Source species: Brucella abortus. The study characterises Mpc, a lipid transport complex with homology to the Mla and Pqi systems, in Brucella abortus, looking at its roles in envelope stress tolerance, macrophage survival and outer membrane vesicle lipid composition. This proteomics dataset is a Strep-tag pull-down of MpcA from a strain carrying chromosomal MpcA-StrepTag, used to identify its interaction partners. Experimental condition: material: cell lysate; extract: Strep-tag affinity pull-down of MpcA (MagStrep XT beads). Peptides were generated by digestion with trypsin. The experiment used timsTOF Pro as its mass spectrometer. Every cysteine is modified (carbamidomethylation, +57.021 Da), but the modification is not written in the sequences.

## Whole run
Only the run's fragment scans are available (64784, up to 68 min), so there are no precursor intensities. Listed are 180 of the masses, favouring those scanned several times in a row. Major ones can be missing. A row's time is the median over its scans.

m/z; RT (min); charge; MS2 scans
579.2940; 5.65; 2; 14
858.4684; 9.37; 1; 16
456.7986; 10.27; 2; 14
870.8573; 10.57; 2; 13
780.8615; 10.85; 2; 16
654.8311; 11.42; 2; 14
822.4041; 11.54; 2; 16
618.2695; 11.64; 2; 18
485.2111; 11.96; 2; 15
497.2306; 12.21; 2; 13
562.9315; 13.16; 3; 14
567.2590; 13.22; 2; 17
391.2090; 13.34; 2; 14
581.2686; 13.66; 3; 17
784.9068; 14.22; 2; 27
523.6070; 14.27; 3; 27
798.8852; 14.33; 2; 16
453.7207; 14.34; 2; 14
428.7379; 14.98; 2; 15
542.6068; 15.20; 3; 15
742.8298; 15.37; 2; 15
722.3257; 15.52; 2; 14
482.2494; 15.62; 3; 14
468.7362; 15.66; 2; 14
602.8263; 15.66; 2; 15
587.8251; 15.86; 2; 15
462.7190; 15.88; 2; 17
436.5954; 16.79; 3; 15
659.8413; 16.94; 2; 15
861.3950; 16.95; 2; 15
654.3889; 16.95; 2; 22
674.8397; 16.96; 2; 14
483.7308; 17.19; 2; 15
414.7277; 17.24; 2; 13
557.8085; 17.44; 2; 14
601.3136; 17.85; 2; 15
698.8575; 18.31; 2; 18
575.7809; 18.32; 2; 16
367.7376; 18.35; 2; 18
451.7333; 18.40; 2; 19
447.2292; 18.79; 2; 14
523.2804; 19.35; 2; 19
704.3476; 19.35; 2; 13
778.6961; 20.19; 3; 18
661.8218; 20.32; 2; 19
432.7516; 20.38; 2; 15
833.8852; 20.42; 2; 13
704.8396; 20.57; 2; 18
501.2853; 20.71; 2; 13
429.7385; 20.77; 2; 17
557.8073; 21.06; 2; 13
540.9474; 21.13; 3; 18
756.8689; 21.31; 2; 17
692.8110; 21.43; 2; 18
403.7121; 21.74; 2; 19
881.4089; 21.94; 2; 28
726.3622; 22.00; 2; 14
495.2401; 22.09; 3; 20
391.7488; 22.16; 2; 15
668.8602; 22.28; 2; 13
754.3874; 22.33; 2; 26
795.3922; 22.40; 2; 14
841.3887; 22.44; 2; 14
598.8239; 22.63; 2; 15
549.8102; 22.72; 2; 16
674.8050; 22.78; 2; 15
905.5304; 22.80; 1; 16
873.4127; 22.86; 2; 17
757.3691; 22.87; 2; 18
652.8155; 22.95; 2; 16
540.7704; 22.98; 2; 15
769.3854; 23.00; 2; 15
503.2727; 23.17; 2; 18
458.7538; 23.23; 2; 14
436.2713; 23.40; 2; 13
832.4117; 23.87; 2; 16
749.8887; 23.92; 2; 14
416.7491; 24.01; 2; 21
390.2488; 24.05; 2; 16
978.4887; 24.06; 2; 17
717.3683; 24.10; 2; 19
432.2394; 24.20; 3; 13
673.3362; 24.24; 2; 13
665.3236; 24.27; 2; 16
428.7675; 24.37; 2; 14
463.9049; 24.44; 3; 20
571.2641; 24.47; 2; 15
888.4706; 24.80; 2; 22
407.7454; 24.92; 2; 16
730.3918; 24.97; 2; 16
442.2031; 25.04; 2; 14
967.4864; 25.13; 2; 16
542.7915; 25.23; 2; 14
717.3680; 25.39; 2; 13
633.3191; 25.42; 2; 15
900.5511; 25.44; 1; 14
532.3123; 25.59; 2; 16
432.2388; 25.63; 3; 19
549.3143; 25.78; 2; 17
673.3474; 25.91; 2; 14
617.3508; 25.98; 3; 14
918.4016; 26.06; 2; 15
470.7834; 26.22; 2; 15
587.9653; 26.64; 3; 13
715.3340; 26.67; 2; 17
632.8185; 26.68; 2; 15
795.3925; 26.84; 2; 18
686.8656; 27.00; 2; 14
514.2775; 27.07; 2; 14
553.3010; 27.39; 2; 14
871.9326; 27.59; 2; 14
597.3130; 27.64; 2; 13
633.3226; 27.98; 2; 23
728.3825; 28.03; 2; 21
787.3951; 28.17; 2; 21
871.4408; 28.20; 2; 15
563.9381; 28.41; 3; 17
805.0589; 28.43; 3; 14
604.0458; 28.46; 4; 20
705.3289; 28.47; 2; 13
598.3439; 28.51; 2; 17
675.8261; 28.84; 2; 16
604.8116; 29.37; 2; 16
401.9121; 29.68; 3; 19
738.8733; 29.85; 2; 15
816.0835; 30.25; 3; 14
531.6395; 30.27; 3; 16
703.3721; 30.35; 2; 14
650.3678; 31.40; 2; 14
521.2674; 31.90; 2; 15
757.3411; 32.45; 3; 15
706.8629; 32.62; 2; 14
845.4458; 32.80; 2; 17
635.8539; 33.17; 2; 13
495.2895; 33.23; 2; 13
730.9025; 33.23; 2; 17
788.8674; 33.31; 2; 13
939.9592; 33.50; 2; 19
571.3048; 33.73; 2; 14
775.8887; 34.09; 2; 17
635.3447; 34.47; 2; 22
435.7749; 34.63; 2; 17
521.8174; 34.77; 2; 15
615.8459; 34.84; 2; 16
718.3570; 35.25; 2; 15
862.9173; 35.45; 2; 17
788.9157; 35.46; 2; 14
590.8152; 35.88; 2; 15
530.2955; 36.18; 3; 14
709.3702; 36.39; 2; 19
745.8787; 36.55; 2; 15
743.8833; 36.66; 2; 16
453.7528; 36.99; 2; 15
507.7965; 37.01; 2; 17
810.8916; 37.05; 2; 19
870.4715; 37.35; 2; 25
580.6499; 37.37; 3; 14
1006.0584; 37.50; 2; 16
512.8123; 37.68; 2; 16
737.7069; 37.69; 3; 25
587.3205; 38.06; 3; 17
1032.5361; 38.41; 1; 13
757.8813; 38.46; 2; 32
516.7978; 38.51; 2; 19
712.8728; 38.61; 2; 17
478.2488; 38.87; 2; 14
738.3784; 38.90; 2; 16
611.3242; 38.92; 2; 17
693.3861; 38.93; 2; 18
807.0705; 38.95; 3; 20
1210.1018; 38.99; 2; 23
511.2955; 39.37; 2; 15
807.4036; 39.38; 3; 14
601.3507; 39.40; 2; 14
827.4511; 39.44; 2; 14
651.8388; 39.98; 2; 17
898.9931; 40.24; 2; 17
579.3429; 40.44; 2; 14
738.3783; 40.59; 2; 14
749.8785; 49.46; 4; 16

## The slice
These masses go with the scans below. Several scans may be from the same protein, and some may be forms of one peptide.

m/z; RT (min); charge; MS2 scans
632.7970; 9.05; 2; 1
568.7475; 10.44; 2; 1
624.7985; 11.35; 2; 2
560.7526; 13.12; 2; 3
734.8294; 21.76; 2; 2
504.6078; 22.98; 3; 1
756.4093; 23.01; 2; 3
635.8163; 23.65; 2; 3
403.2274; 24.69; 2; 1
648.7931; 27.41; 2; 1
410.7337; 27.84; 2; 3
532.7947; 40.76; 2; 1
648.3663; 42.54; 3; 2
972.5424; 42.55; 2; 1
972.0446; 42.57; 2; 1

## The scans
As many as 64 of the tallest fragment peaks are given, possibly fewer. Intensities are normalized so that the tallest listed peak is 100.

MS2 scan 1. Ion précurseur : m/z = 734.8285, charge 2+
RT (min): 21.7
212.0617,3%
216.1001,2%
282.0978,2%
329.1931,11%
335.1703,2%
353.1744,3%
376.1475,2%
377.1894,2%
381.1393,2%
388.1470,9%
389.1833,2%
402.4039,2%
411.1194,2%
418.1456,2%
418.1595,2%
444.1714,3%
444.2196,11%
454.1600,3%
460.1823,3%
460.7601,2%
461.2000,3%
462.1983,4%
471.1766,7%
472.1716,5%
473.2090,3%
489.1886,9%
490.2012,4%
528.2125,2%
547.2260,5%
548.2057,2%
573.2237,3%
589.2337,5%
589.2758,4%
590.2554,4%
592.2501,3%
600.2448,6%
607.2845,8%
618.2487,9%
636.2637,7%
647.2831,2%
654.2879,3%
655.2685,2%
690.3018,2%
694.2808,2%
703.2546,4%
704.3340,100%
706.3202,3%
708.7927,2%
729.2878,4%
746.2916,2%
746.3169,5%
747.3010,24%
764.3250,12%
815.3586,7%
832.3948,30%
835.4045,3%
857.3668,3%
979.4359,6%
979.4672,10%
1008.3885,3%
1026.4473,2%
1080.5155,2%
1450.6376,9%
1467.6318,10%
Call: no peptide assigned

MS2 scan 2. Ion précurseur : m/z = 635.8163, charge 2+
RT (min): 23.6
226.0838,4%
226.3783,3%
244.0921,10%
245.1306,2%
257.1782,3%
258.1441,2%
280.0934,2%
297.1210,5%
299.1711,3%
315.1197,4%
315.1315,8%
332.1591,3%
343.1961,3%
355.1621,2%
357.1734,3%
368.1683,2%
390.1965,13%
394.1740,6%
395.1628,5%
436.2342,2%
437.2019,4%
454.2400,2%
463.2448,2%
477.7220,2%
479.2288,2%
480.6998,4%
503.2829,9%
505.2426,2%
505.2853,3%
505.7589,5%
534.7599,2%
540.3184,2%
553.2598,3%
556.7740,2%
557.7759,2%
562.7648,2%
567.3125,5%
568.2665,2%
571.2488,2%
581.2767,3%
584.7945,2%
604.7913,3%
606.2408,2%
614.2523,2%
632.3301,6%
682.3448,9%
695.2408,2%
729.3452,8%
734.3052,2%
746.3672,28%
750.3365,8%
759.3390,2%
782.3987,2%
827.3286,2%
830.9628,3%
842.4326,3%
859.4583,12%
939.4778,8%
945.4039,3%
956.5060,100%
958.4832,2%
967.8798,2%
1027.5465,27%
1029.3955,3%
Call: ENAPLNELDQK
How sure: 0.99
Other candidates: none in contention
Protein: Oxidoreductase, FMN-binding (BruAb2_0331, Q579C2)
Fragment ions: y8+ at 956.5060, y6+ at 746.3672, y9+ at 1027.5465, y3+ at 390.1965, y7+ at 859.4583, b2+ at 244.0921, internal PLNELD at 682.3448, y4+ at 503.2829, b3+ at 315.1315, y6-NH3+ at 729.3452, b7-H2O+ at 750.3365, y8-NH3+ at 939.4778, b4-H2O+ at 394.1740, y5+ at 632.3301, internal PLNEL at 567.3125, b4-NH3+ at 395.1628, y9-NH3++ at 505.7589, b3-H2O+ at 297.1210, b2-H2O+ at 226.0838, y7-NH3+ at 842.4326, y2-NH3+ at 258.1441

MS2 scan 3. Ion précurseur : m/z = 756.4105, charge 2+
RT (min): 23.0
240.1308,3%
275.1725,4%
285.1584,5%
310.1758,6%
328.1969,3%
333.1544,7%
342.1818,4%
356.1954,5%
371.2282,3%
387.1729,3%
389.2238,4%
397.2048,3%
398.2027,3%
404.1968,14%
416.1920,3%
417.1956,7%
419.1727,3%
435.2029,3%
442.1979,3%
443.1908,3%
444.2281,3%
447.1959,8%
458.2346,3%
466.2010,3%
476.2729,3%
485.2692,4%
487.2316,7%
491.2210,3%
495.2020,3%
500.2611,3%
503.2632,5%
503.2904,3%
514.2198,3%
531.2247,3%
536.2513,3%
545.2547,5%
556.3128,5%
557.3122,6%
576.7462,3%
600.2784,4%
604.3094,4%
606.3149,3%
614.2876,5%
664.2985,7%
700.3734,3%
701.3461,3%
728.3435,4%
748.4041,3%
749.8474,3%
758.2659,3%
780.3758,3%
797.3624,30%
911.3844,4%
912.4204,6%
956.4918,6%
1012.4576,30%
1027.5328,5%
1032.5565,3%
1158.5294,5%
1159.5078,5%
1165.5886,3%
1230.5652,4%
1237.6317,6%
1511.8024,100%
Against scan 2, this peptide measures about 241.19 Da heavier. The peaks in common include scan 2's y4+, y8+ and y9+. Moved by the same mass: that scan's b2+ to 485.2692 (b4+ here), b3+ to 556.3128 (b5+ here).
Call: LKENAPLNELDQK
How sure: 0.90
Other candidates: none in contention
Protein: Oxidoreductase, FMN-binding (BruAb2_0331, Q579C2)
Fragment ions: prec+ at 1511.8024, b11+ at 1237.6317, y8+ at 956.4918, y9+ at 1027.5328, b5+ at 556.3128, y2+ at 275.1725, b4+ at 485.2692, y6-H2O+ at 728.3435, b3+ at 371.2282, y4+ at 503.2904

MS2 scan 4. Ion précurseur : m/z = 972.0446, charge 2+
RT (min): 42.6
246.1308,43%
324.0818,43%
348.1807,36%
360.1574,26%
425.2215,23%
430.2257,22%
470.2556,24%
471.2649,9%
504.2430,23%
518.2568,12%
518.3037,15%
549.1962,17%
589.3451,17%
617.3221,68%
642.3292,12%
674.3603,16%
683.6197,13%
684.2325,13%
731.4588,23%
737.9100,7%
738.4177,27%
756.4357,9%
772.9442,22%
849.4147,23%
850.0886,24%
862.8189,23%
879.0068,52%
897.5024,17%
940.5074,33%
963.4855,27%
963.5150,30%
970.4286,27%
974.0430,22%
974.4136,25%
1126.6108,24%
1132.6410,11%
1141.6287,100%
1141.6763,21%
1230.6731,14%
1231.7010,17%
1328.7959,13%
Call: ADLVAFGKPFIANPDLVR
How sure: 0.90
Other candidates: none in contention
Protein: Oxidoreductase, FMN-binding (BruAb2_0331, Q579C2)
Fragment ions: y10+ at 1141.6287, b6+ at 617.3221, y16++ at 879.0068, prec-NH3++ at 963.5150, b5+ at 470.2556, y14++ at 772.9442, y8+ at 897.5024, b7+ at 674.3603, b12+ at 1230.6731

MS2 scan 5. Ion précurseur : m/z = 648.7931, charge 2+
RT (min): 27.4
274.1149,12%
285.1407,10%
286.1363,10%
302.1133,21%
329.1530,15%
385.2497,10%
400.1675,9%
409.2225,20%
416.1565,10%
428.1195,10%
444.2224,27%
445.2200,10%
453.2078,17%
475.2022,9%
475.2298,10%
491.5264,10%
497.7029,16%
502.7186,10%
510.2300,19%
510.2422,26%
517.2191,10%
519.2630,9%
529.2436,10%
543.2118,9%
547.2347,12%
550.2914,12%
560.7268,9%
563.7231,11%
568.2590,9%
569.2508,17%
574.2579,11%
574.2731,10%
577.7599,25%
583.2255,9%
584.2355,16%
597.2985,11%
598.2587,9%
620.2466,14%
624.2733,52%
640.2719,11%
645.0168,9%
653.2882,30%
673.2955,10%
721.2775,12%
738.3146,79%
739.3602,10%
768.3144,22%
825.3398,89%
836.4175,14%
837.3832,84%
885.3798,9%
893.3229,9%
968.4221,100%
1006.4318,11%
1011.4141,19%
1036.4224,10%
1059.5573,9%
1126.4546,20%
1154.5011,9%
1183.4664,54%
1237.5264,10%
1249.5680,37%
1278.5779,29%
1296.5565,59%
Call: AAWMVNNGYDR
How sure: 0.99
Other candidates: none in contention
Protein: Oxidoreductase, FMN-binding (BruAb2_0331, Q579C2)
Fragment ions: y8+ at 968.4221, y7+ at 837.3832, y6+ at 738.3146, y5+ at 624.2733, y9++ at 577.7599, y4+ at 510.2300, y3+ at 453.2078, prec-NH3++ at 640.2719, y9+ at 1154.5011
Likely interfering peptide: IGDWGDEDYAR (2+), giving y5+ at 653.2882, y6+ at 768.3144, y7+ at 825.3398, y8+ at 1011.4141, y10+ at 1183.4664

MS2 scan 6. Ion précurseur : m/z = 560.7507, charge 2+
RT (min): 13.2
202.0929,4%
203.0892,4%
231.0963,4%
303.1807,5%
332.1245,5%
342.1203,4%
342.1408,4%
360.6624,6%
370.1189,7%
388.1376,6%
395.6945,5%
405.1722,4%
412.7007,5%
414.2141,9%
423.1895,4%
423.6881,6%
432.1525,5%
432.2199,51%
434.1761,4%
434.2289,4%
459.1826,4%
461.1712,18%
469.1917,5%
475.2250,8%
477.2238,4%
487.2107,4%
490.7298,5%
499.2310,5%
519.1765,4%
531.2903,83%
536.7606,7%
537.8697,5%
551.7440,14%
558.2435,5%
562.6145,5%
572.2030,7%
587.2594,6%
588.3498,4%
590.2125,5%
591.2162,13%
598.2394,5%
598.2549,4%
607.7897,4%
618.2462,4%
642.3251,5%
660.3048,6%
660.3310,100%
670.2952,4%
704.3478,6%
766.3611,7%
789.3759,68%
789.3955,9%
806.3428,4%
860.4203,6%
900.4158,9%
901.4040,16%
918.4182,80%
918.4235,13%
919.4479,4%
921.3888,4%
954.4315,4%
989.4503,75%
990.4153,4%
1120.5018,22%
Call: MAEEEVEAGR
How sure: 0.99
Other candidates: none in contention
Protein: Oxidoreductase, FMN-binding (BruAb2_0331, Q579C2)
Fragment ions: y6+ at 660.3310, y5+ at 531.2903, y8+ at 918.4182, y9+ at 989.4503, y7+ at 789.3759, y4+ at 432.2199, prec+ at 1120.5018, b4+ at 461.1712, prec-H2O++ at 551.7440, y8-H2O+ at 900.4158, y4-H2O+ at 414.2141, b5-H2O+ at 572.2030, internal EEE at 388.1376, y3+ at 303.1807, b5+ at 590.2125, y6-H2O+ at 642.3251, b3+ at 332.1245

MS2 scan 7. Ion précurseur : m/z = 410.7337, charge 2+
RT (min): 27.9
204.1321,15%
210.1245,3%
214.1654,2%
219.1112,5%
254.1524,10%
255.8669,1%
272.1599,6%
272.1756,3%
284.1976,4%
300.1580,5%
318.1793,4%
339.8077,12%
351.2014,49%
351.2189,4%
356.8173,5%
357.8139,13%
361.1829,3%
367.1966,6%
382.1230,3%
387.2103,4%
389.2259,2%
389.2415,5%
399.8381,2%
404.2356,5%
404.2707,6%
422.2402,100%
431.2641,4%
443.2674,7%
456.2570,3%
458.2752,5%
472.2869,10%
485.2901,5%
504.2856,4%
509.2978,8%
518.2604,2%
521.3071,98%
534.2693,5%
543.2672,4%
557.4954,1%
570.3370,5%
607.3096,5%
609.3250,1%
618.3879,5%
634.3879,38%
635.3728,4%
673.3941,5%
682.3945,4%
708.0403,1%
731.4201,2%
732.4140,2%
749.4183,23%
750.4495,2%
Call: ADLVAFGK
How sure: 0.99
Other candidates: none in contention
Protein: Oxidoreductase, FMN-binding (BruAb2_0331, Q579C2)
Fragment ions: y4+ at 422.2402, y5+ at 521.3071, y3+ at 351.2014, y6+ at 634.3879, y7+ at 749.4183, y2+ at 204.1321, a3+ at 272.1599, b3+ at 300.1580, internal AF at 219.1112, internal LVA at 284.1976, internal LVAF at 431.2641, internal VAF at 318.1793, y5-NH3+ at 504.2856, y7-H2O+ at 731.4201

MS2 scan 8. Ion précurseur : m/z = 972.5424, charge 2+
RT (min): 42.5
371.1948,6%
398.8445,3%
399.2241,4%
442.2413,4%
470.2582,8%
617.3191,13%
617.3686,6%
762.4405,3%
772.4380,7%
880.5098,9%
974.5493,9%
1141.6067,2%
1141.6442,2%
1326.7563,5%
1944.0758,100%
Call: ADLVAFGKPFIANPDLVR isolated at M+1
How sure: 0.60
Other candidates: other - 0.40
Protein: Oxidoreductase, FMN-binding (BruAb2_0331, Q579C2), if the peptide is right
Fragment ions: b6+ at 617.3191, b5+ at 470.2582, y12+ at 1326.7563, b4+ at 399.2241, y10+ at 1141.6442

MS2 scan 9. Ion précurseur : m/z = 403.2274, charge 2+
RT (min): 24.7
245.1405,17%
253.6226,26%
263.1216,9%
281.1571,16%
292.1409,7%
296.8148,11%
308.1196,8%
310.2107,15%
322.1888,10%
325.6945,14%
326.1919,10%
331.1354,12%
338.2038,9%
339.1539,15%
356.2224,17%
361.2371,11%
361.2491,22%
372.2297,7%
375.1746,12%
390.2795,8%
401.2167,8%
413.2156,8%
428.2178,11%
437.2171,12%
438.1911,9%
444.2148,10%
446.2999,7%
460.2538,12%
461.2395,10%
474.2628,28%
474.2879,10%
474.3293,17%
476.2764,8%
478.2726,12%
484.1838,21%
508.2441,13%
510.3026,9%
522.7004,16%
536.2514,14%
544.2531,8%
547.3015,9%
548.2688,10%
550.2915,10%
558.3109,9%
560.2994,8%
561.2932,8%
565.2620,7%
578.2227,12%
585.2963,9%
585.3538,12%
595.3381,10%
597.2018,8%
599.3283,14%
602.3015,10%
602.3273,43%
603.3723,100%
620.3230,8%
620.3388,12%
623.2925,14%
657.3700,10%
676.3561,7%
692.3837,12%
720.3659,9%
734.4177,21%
Call: AMELLTK
How sure: 0.75
Other candidates: other - 0.25
Protein: Amino acid ABC transporter, ATP-binding protein (BruAb2_0545, Q578H2), if the peptide is right
Fragment ions: y5+ at 603.3723, y3+ at 361.2491, y6+ at 734.4177, y4+ at 474.3293, y5-H2O+ at 585.3538

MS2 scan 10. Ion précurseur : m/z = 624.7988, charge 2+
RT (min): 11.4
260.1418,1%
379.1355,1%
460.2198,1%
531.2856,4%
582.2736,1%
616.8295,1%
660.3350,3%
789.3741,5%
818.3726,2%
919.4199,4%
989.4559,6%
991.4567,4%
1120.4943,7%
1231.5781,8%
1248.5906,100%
Against scan 6, this peptide measures about 128.10 Da heavier. Shared peaks include scan 6's y5+, y6+, y7+ and y9+. Shifted by that mass: that scan's b3+ to 460.2198 (b4+ here).
Call: KMAEEEVEAGR
How sure: 0.99
Other candidates: none in contention
Protein: Oxidoreductase, FMN-binding (BruAb2_0331, Q579C2)
Fragment ions: prec+ at 1248.5906, y10+ at 1120.4943, y9+ at 989.4559, y7+ at 789.3741, y5+ at 531.2856, y6+ at 660.3350, b4+ at 460.2198, b2+ at 260.1418

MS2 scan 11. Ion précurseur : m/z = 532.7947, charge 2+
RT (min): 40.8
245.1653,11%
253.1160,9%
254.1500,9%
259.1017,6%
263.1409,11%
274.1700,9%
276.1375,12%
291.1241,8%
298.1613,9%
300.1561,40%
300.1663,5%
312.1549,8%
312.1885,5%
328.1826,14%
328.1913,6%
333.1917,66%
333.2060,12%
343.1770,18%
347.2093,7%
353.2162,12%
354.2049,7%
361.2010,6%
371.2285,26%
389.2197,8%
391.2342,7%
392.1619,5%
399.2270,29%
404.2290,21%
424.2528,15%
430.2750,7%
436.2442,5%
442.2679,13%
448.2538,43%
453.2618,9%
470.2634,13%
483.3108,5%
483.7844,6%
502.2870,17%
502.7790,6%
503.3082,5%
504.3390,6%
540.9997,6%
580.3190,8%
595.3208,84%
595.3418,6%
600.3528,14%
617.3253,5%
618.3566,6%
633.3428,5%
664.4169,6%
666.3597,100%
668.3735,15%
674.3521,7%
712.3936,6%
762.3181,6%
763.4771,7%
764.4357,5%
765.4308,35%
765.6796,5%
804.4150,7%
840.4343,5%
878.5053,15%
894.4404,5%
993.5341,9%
Against scan 7, this peptide measures about 244.12 Da heavier. Shared peaks include that scan's b3+. Moved by the same mass: that scan's y2+ to 448.2538 (y4+ here), y3+ to 595.3208 (y5+ here), y4+ to 666.3597 (y6+ here), y5+ to 765.4308 (y7+ here), y6+ to 878.5053 (y8+ here).
Call: ADLVAFGKPF
How sure: 0.99
Other candidates: none in contention
Protein: Oxidoreductase, FMN-binding (BruAb2_0331, Q579C2)
Fragment ions: y6+ at 666.3597, y5+ at 595.3208, internal FGK at 333.1917, y4+ at 448.2538, b3+ at 300.1561, y7+ at 765.4308, b4+ at 399.2270, a4+ at 371.2285, internal AFGK at 404.2290, y8+ at 878.5053, b5+ at 470.2634, a5+ at 442.2679, y2+ at 263.1409, y5++ at 298.1613, y9+ at 993.5341, y3+ at 391.2342, b7+ at 674.3521, b6+ at 617.3253

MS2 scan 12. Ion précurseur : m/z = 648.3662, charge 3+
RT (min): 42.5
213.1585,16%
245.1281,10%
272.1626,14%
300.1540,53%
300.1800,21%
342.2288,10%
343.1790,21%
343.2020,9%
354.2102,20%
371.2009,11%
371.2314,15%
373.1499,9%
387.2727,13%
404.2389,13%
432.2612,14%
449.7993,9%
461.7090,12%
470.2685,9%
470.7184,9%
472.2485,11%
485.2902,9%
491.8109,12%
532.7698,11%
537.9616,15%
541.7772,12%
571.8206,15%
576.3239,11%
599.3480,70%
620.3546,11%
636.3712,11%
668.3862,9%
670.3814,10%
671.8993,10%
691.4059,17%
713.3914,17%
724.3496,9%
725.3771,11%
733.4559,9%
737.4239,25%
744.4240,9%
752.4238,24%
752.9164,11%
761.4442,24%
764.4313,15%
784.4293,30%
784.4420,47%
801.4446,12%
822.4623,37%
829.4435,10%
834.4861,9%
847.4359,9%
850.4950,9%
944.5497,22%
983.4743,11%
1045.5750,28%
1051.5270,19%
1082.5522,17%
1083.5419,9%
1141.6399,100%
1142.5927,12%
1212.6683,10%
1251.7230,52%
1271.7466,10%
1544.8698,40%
Against scan 11, this peptide measures about 878.50 Da heavier. The peaks in common include that scan's b3+ and b5+. Shifted by that mass, divided by the ion's charge: scan 11's y2+ to 1141.6399 (y10+ here), y5++ to 737.4239 (y13++ here), y6+ to 1544.8698 (y14+ here).
Call: ADLVAFGKPFIANPDLVR
How sure: 0.90
Other candidates: none in contention
Protein: Oxidoreductase, FMN-binding (BruAb2_0331, Q579C2)
Fragment ions: y10+ at 1141.6399, y5+ at 599.3480, b3+ at 300.1540, y11-H2O+ at 1251.7230, y14+ at 1544.8698, y15++ at 822.4623, y7+ at 784.4293, y13++ at 737.4239, y5++ at 300.1800, y6+ at 713.3914, internal LV at 213.1585, y14-NH3++ at 764.4313, b11-NH3++ at 571.8206, a3+ at 272.1626, y3+ at 387.2727, internal PF at 245.1281, b12-H2O+ at 1212.6683, b5+ at 470.2685

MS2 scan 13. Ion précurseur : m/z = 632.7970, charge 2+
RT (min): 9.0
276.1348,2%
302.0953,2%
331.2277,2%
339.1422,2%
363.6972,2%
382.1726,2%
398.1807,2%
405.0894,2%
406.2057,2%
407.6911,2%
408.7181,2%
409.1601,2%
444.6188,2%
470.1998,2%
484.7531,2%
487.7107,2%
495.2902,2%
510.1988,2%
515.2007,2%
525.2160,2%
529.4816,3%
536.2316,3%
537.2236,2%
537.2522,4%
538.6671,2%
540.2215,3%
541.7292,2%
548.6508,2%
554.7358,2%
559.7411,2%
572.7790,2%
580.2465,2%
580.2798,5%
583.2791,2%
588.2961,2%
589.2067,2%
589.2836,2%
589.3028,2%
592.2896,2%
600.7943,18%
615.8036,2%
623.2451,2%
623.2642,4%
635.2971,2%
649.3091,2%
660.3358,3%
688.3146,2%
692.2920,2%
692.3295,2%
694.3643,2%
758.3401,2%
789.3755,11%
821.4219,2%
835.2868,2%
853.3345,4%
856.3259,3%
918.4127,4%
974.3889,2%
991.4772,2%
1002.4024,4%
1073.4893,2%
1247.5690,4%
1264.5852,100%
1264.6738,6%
Against scan 10, the neutral mass is about 16.00 Da heavier. The peaks in common include that scan's y6+ and y7+. Shifted by that mass: that scan's b2+ to 276.1348.
Call: KM[Oxidation]AEEEVEAGR
How sure: 0.90
Other candidates: none in contention
Protein: Oxidoreductase, FMN-binding (BruAb2_0331, Q579C2)
Fragment ions: prec+ at 1264.5852, prec-CH4SO++ at 600.7943, y7+ at 789.3755, y8+ at 918.4127, y6+ at 660.3358, b10-NH3++ at 537.2236, b2+ at 276.1348, y10-H2O++ at 559.7411

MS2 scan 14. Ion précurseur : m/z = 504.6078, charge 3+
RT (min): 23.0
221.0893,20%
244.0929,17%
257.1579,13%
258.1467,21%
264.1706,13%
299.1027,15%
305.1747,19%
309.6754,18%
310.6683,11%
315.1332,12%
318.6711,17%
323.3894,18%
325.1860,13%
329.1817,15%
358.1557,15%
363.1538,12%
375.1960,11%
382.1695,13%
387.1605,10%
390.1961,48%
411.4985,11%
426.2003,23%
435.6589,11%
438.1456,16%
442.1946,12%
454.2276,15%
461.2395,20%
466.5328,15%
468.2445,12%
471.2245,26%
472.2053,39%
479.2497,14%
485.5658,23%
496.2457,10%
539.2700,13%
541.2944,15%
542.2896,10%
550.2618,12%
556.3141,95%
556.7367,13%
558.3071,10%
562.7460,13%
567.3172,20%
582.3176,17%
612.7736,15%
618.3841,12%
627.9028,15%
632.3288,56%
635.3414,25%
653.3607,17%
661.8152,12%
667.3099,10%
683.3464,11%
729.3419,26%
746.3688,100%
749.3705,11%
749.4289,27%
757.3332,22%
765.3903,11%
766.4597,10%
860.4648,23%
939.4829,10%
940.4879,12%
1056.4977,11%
Relative to scan 2, the neutral mass is about 241.18 Da heavier. Recurring here: scan 2's y3+, y5+ and y6+. Shifted by that mass: scan 2's b3+ to 556.3141 (b5+ here).
Call: LKENAPLNELDQK
How sure: 0.99
Other candidates: none in contention
Protein: Oxidoreductase, FMN-binding (BruAb2_0331, Q579C2)
Fragment ions: y6+ at 746.3688, b5+ at 556.3141, y5+ at 632.3288, y3+ at 390.1961, internal NELD at 472.2053, b7-NH3+ at 749.4289, y6-NH3+ at 729.3419, b6-H2O+ at 635.3414, y2-NH3+ at 258.1467, internal PLNEL at 567.3172, b6+ at 653.3607, b6-NH3++ at 318.6711, internal PLNE at 454.2276, internal PLN at 325.1860, b4-NH3+ at 468.2445, b12++ at 683.3464, b7+ at 766.4597, y8-NH3+ at 939.4829

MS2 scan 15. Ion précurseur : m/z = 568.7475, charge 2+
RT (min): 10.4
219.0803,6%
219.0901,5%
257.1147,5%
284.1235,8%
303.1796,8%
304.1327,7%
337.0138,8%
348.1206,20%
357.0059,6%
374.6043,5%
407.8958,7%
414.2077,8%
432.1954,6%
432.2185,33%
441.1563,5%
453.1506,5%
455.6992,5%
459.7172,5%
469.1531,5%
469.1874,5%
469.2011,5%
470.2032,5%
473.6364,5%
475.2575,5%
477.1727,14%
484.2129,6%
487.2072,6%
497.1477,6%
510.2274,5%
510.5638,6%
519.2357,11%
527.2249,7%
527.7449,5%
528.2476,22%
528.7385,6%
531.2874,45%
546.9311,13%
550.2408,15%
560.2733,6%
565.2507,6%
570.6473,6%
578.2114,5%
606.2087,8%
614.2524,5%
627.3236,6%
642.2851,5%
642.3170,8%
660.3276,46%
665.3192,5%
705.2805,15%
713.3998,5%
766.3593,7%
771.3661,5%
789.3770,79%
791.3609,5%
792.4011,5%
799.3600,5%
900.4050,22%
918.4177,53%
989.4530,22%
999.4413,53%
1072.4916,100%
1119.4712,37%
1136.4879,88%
Relative to scan 6, the neutral mass is about 15.99 Da heavier. The peaks in common include scan 6's y3+, y4+, y5+, y6+, y7+, y8+ and y9+. Moved by the same mass: scan 6's b3+ to 348.1206, b4+ to 477.1727, b5+ to 606.2087.
Call: M[Oxidation]AEEEVEAGR
How sure: 0.99
Other candidates: none in contention
Protein: Oxidoreductase, FMN-binding (BruAb2_0331, Q579C2)
Fragment ions: prec+ at 1136.4879, y7+ at 789.3770, y8+ at 918.4177, y6+ at 660.3276, y5+ at 531.2874, y4+ at 432.2185, y8-H2O+ at 900.4050, y9+ at 989.4530, b3+ at 348.1206, b6+ at 705.2805, b4+ at 477.1727, y6-H2O+ at 642.3170, b5+ at 606.2087, y3+ at 303.1796, y4-H2O+ at 414.2077, b3-CH4SO+ at 284.1235, b2+ at 219.0803, internal EEEV at 487.2072, y8++ at 459.7172, a5+ at 578.2114, y7-H2O+ at 771.3661

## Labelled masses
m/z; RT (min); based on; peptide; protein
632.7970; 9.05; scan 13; KM[Oxidation]AEEEVEAGR; Oxidoreductase, FMN-binding (Q579C2)
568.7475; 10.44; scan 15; M[Oxidation]AEEEVEAGR; Oxidoreductase, FMN-binding (Q579C2)
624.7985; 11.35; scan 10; KMAEEEVEAGR; Oxidoreductase, FMN-binding (Q579C2)
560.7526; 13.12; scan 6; MAEEEVEAGR; Oxidoreductase, FMN-binding (Q579C2)
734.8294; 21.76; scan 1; unlabelled; -
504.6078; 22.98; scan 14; LKENAPLNELDQK; Oxidoreductase, FMN-binding (Q579C2)
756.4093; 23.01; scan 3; LKENAPLNELDQK; Oxidoreductase, FMN-binding (Q579C2)
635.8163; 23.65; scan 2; ENAPLNELDQK; Oxidoreductase, FMN-binding (Q579C2)
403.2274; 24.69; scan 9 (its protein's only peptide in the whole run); AMELLTK (uncertain); Amino acid ABC transporter, ATP-binding protein (Q578H2), if the peptide is right (rests on one peptide)
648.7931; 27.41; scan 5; AAWMVNNGYDR; Oxidoreductase, FMN-binding (Q579C2)
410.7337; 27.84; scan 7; ADLVAFGK; Oxidoreductase, FMN-binding (Q579C2)
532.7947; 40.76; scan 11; ADLVAFGKPF; Oxidoreductase, FMN-binding (Q579C2)
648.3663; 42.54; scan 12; ADLVAFGKPFIANPDLVR; Oxidoreductase, FMN-binding (Q579C2)
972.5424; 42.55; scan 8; ADLVAFGKPFIANPDLVR isolated at M+1 (uncertain); Oxidoreductase, FMN-binding (Q579C2), if the peptide is right
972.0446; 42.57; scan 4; ADLVAFGKPFIANPDLVR; Oxidoreductase, FMN-binding (Q579C2)

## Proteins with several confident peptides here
- Scans 2, 3, 4, 5, 6, 7, 10, 11, 12, 13, 14 and 15: 8 peptides of Oxidoreductase, FMN-binding (BruAb2_0331, Q579C2). These scans cover residues 301-340 and 342-354 of its 371 residues. Scan 8 may belong here too.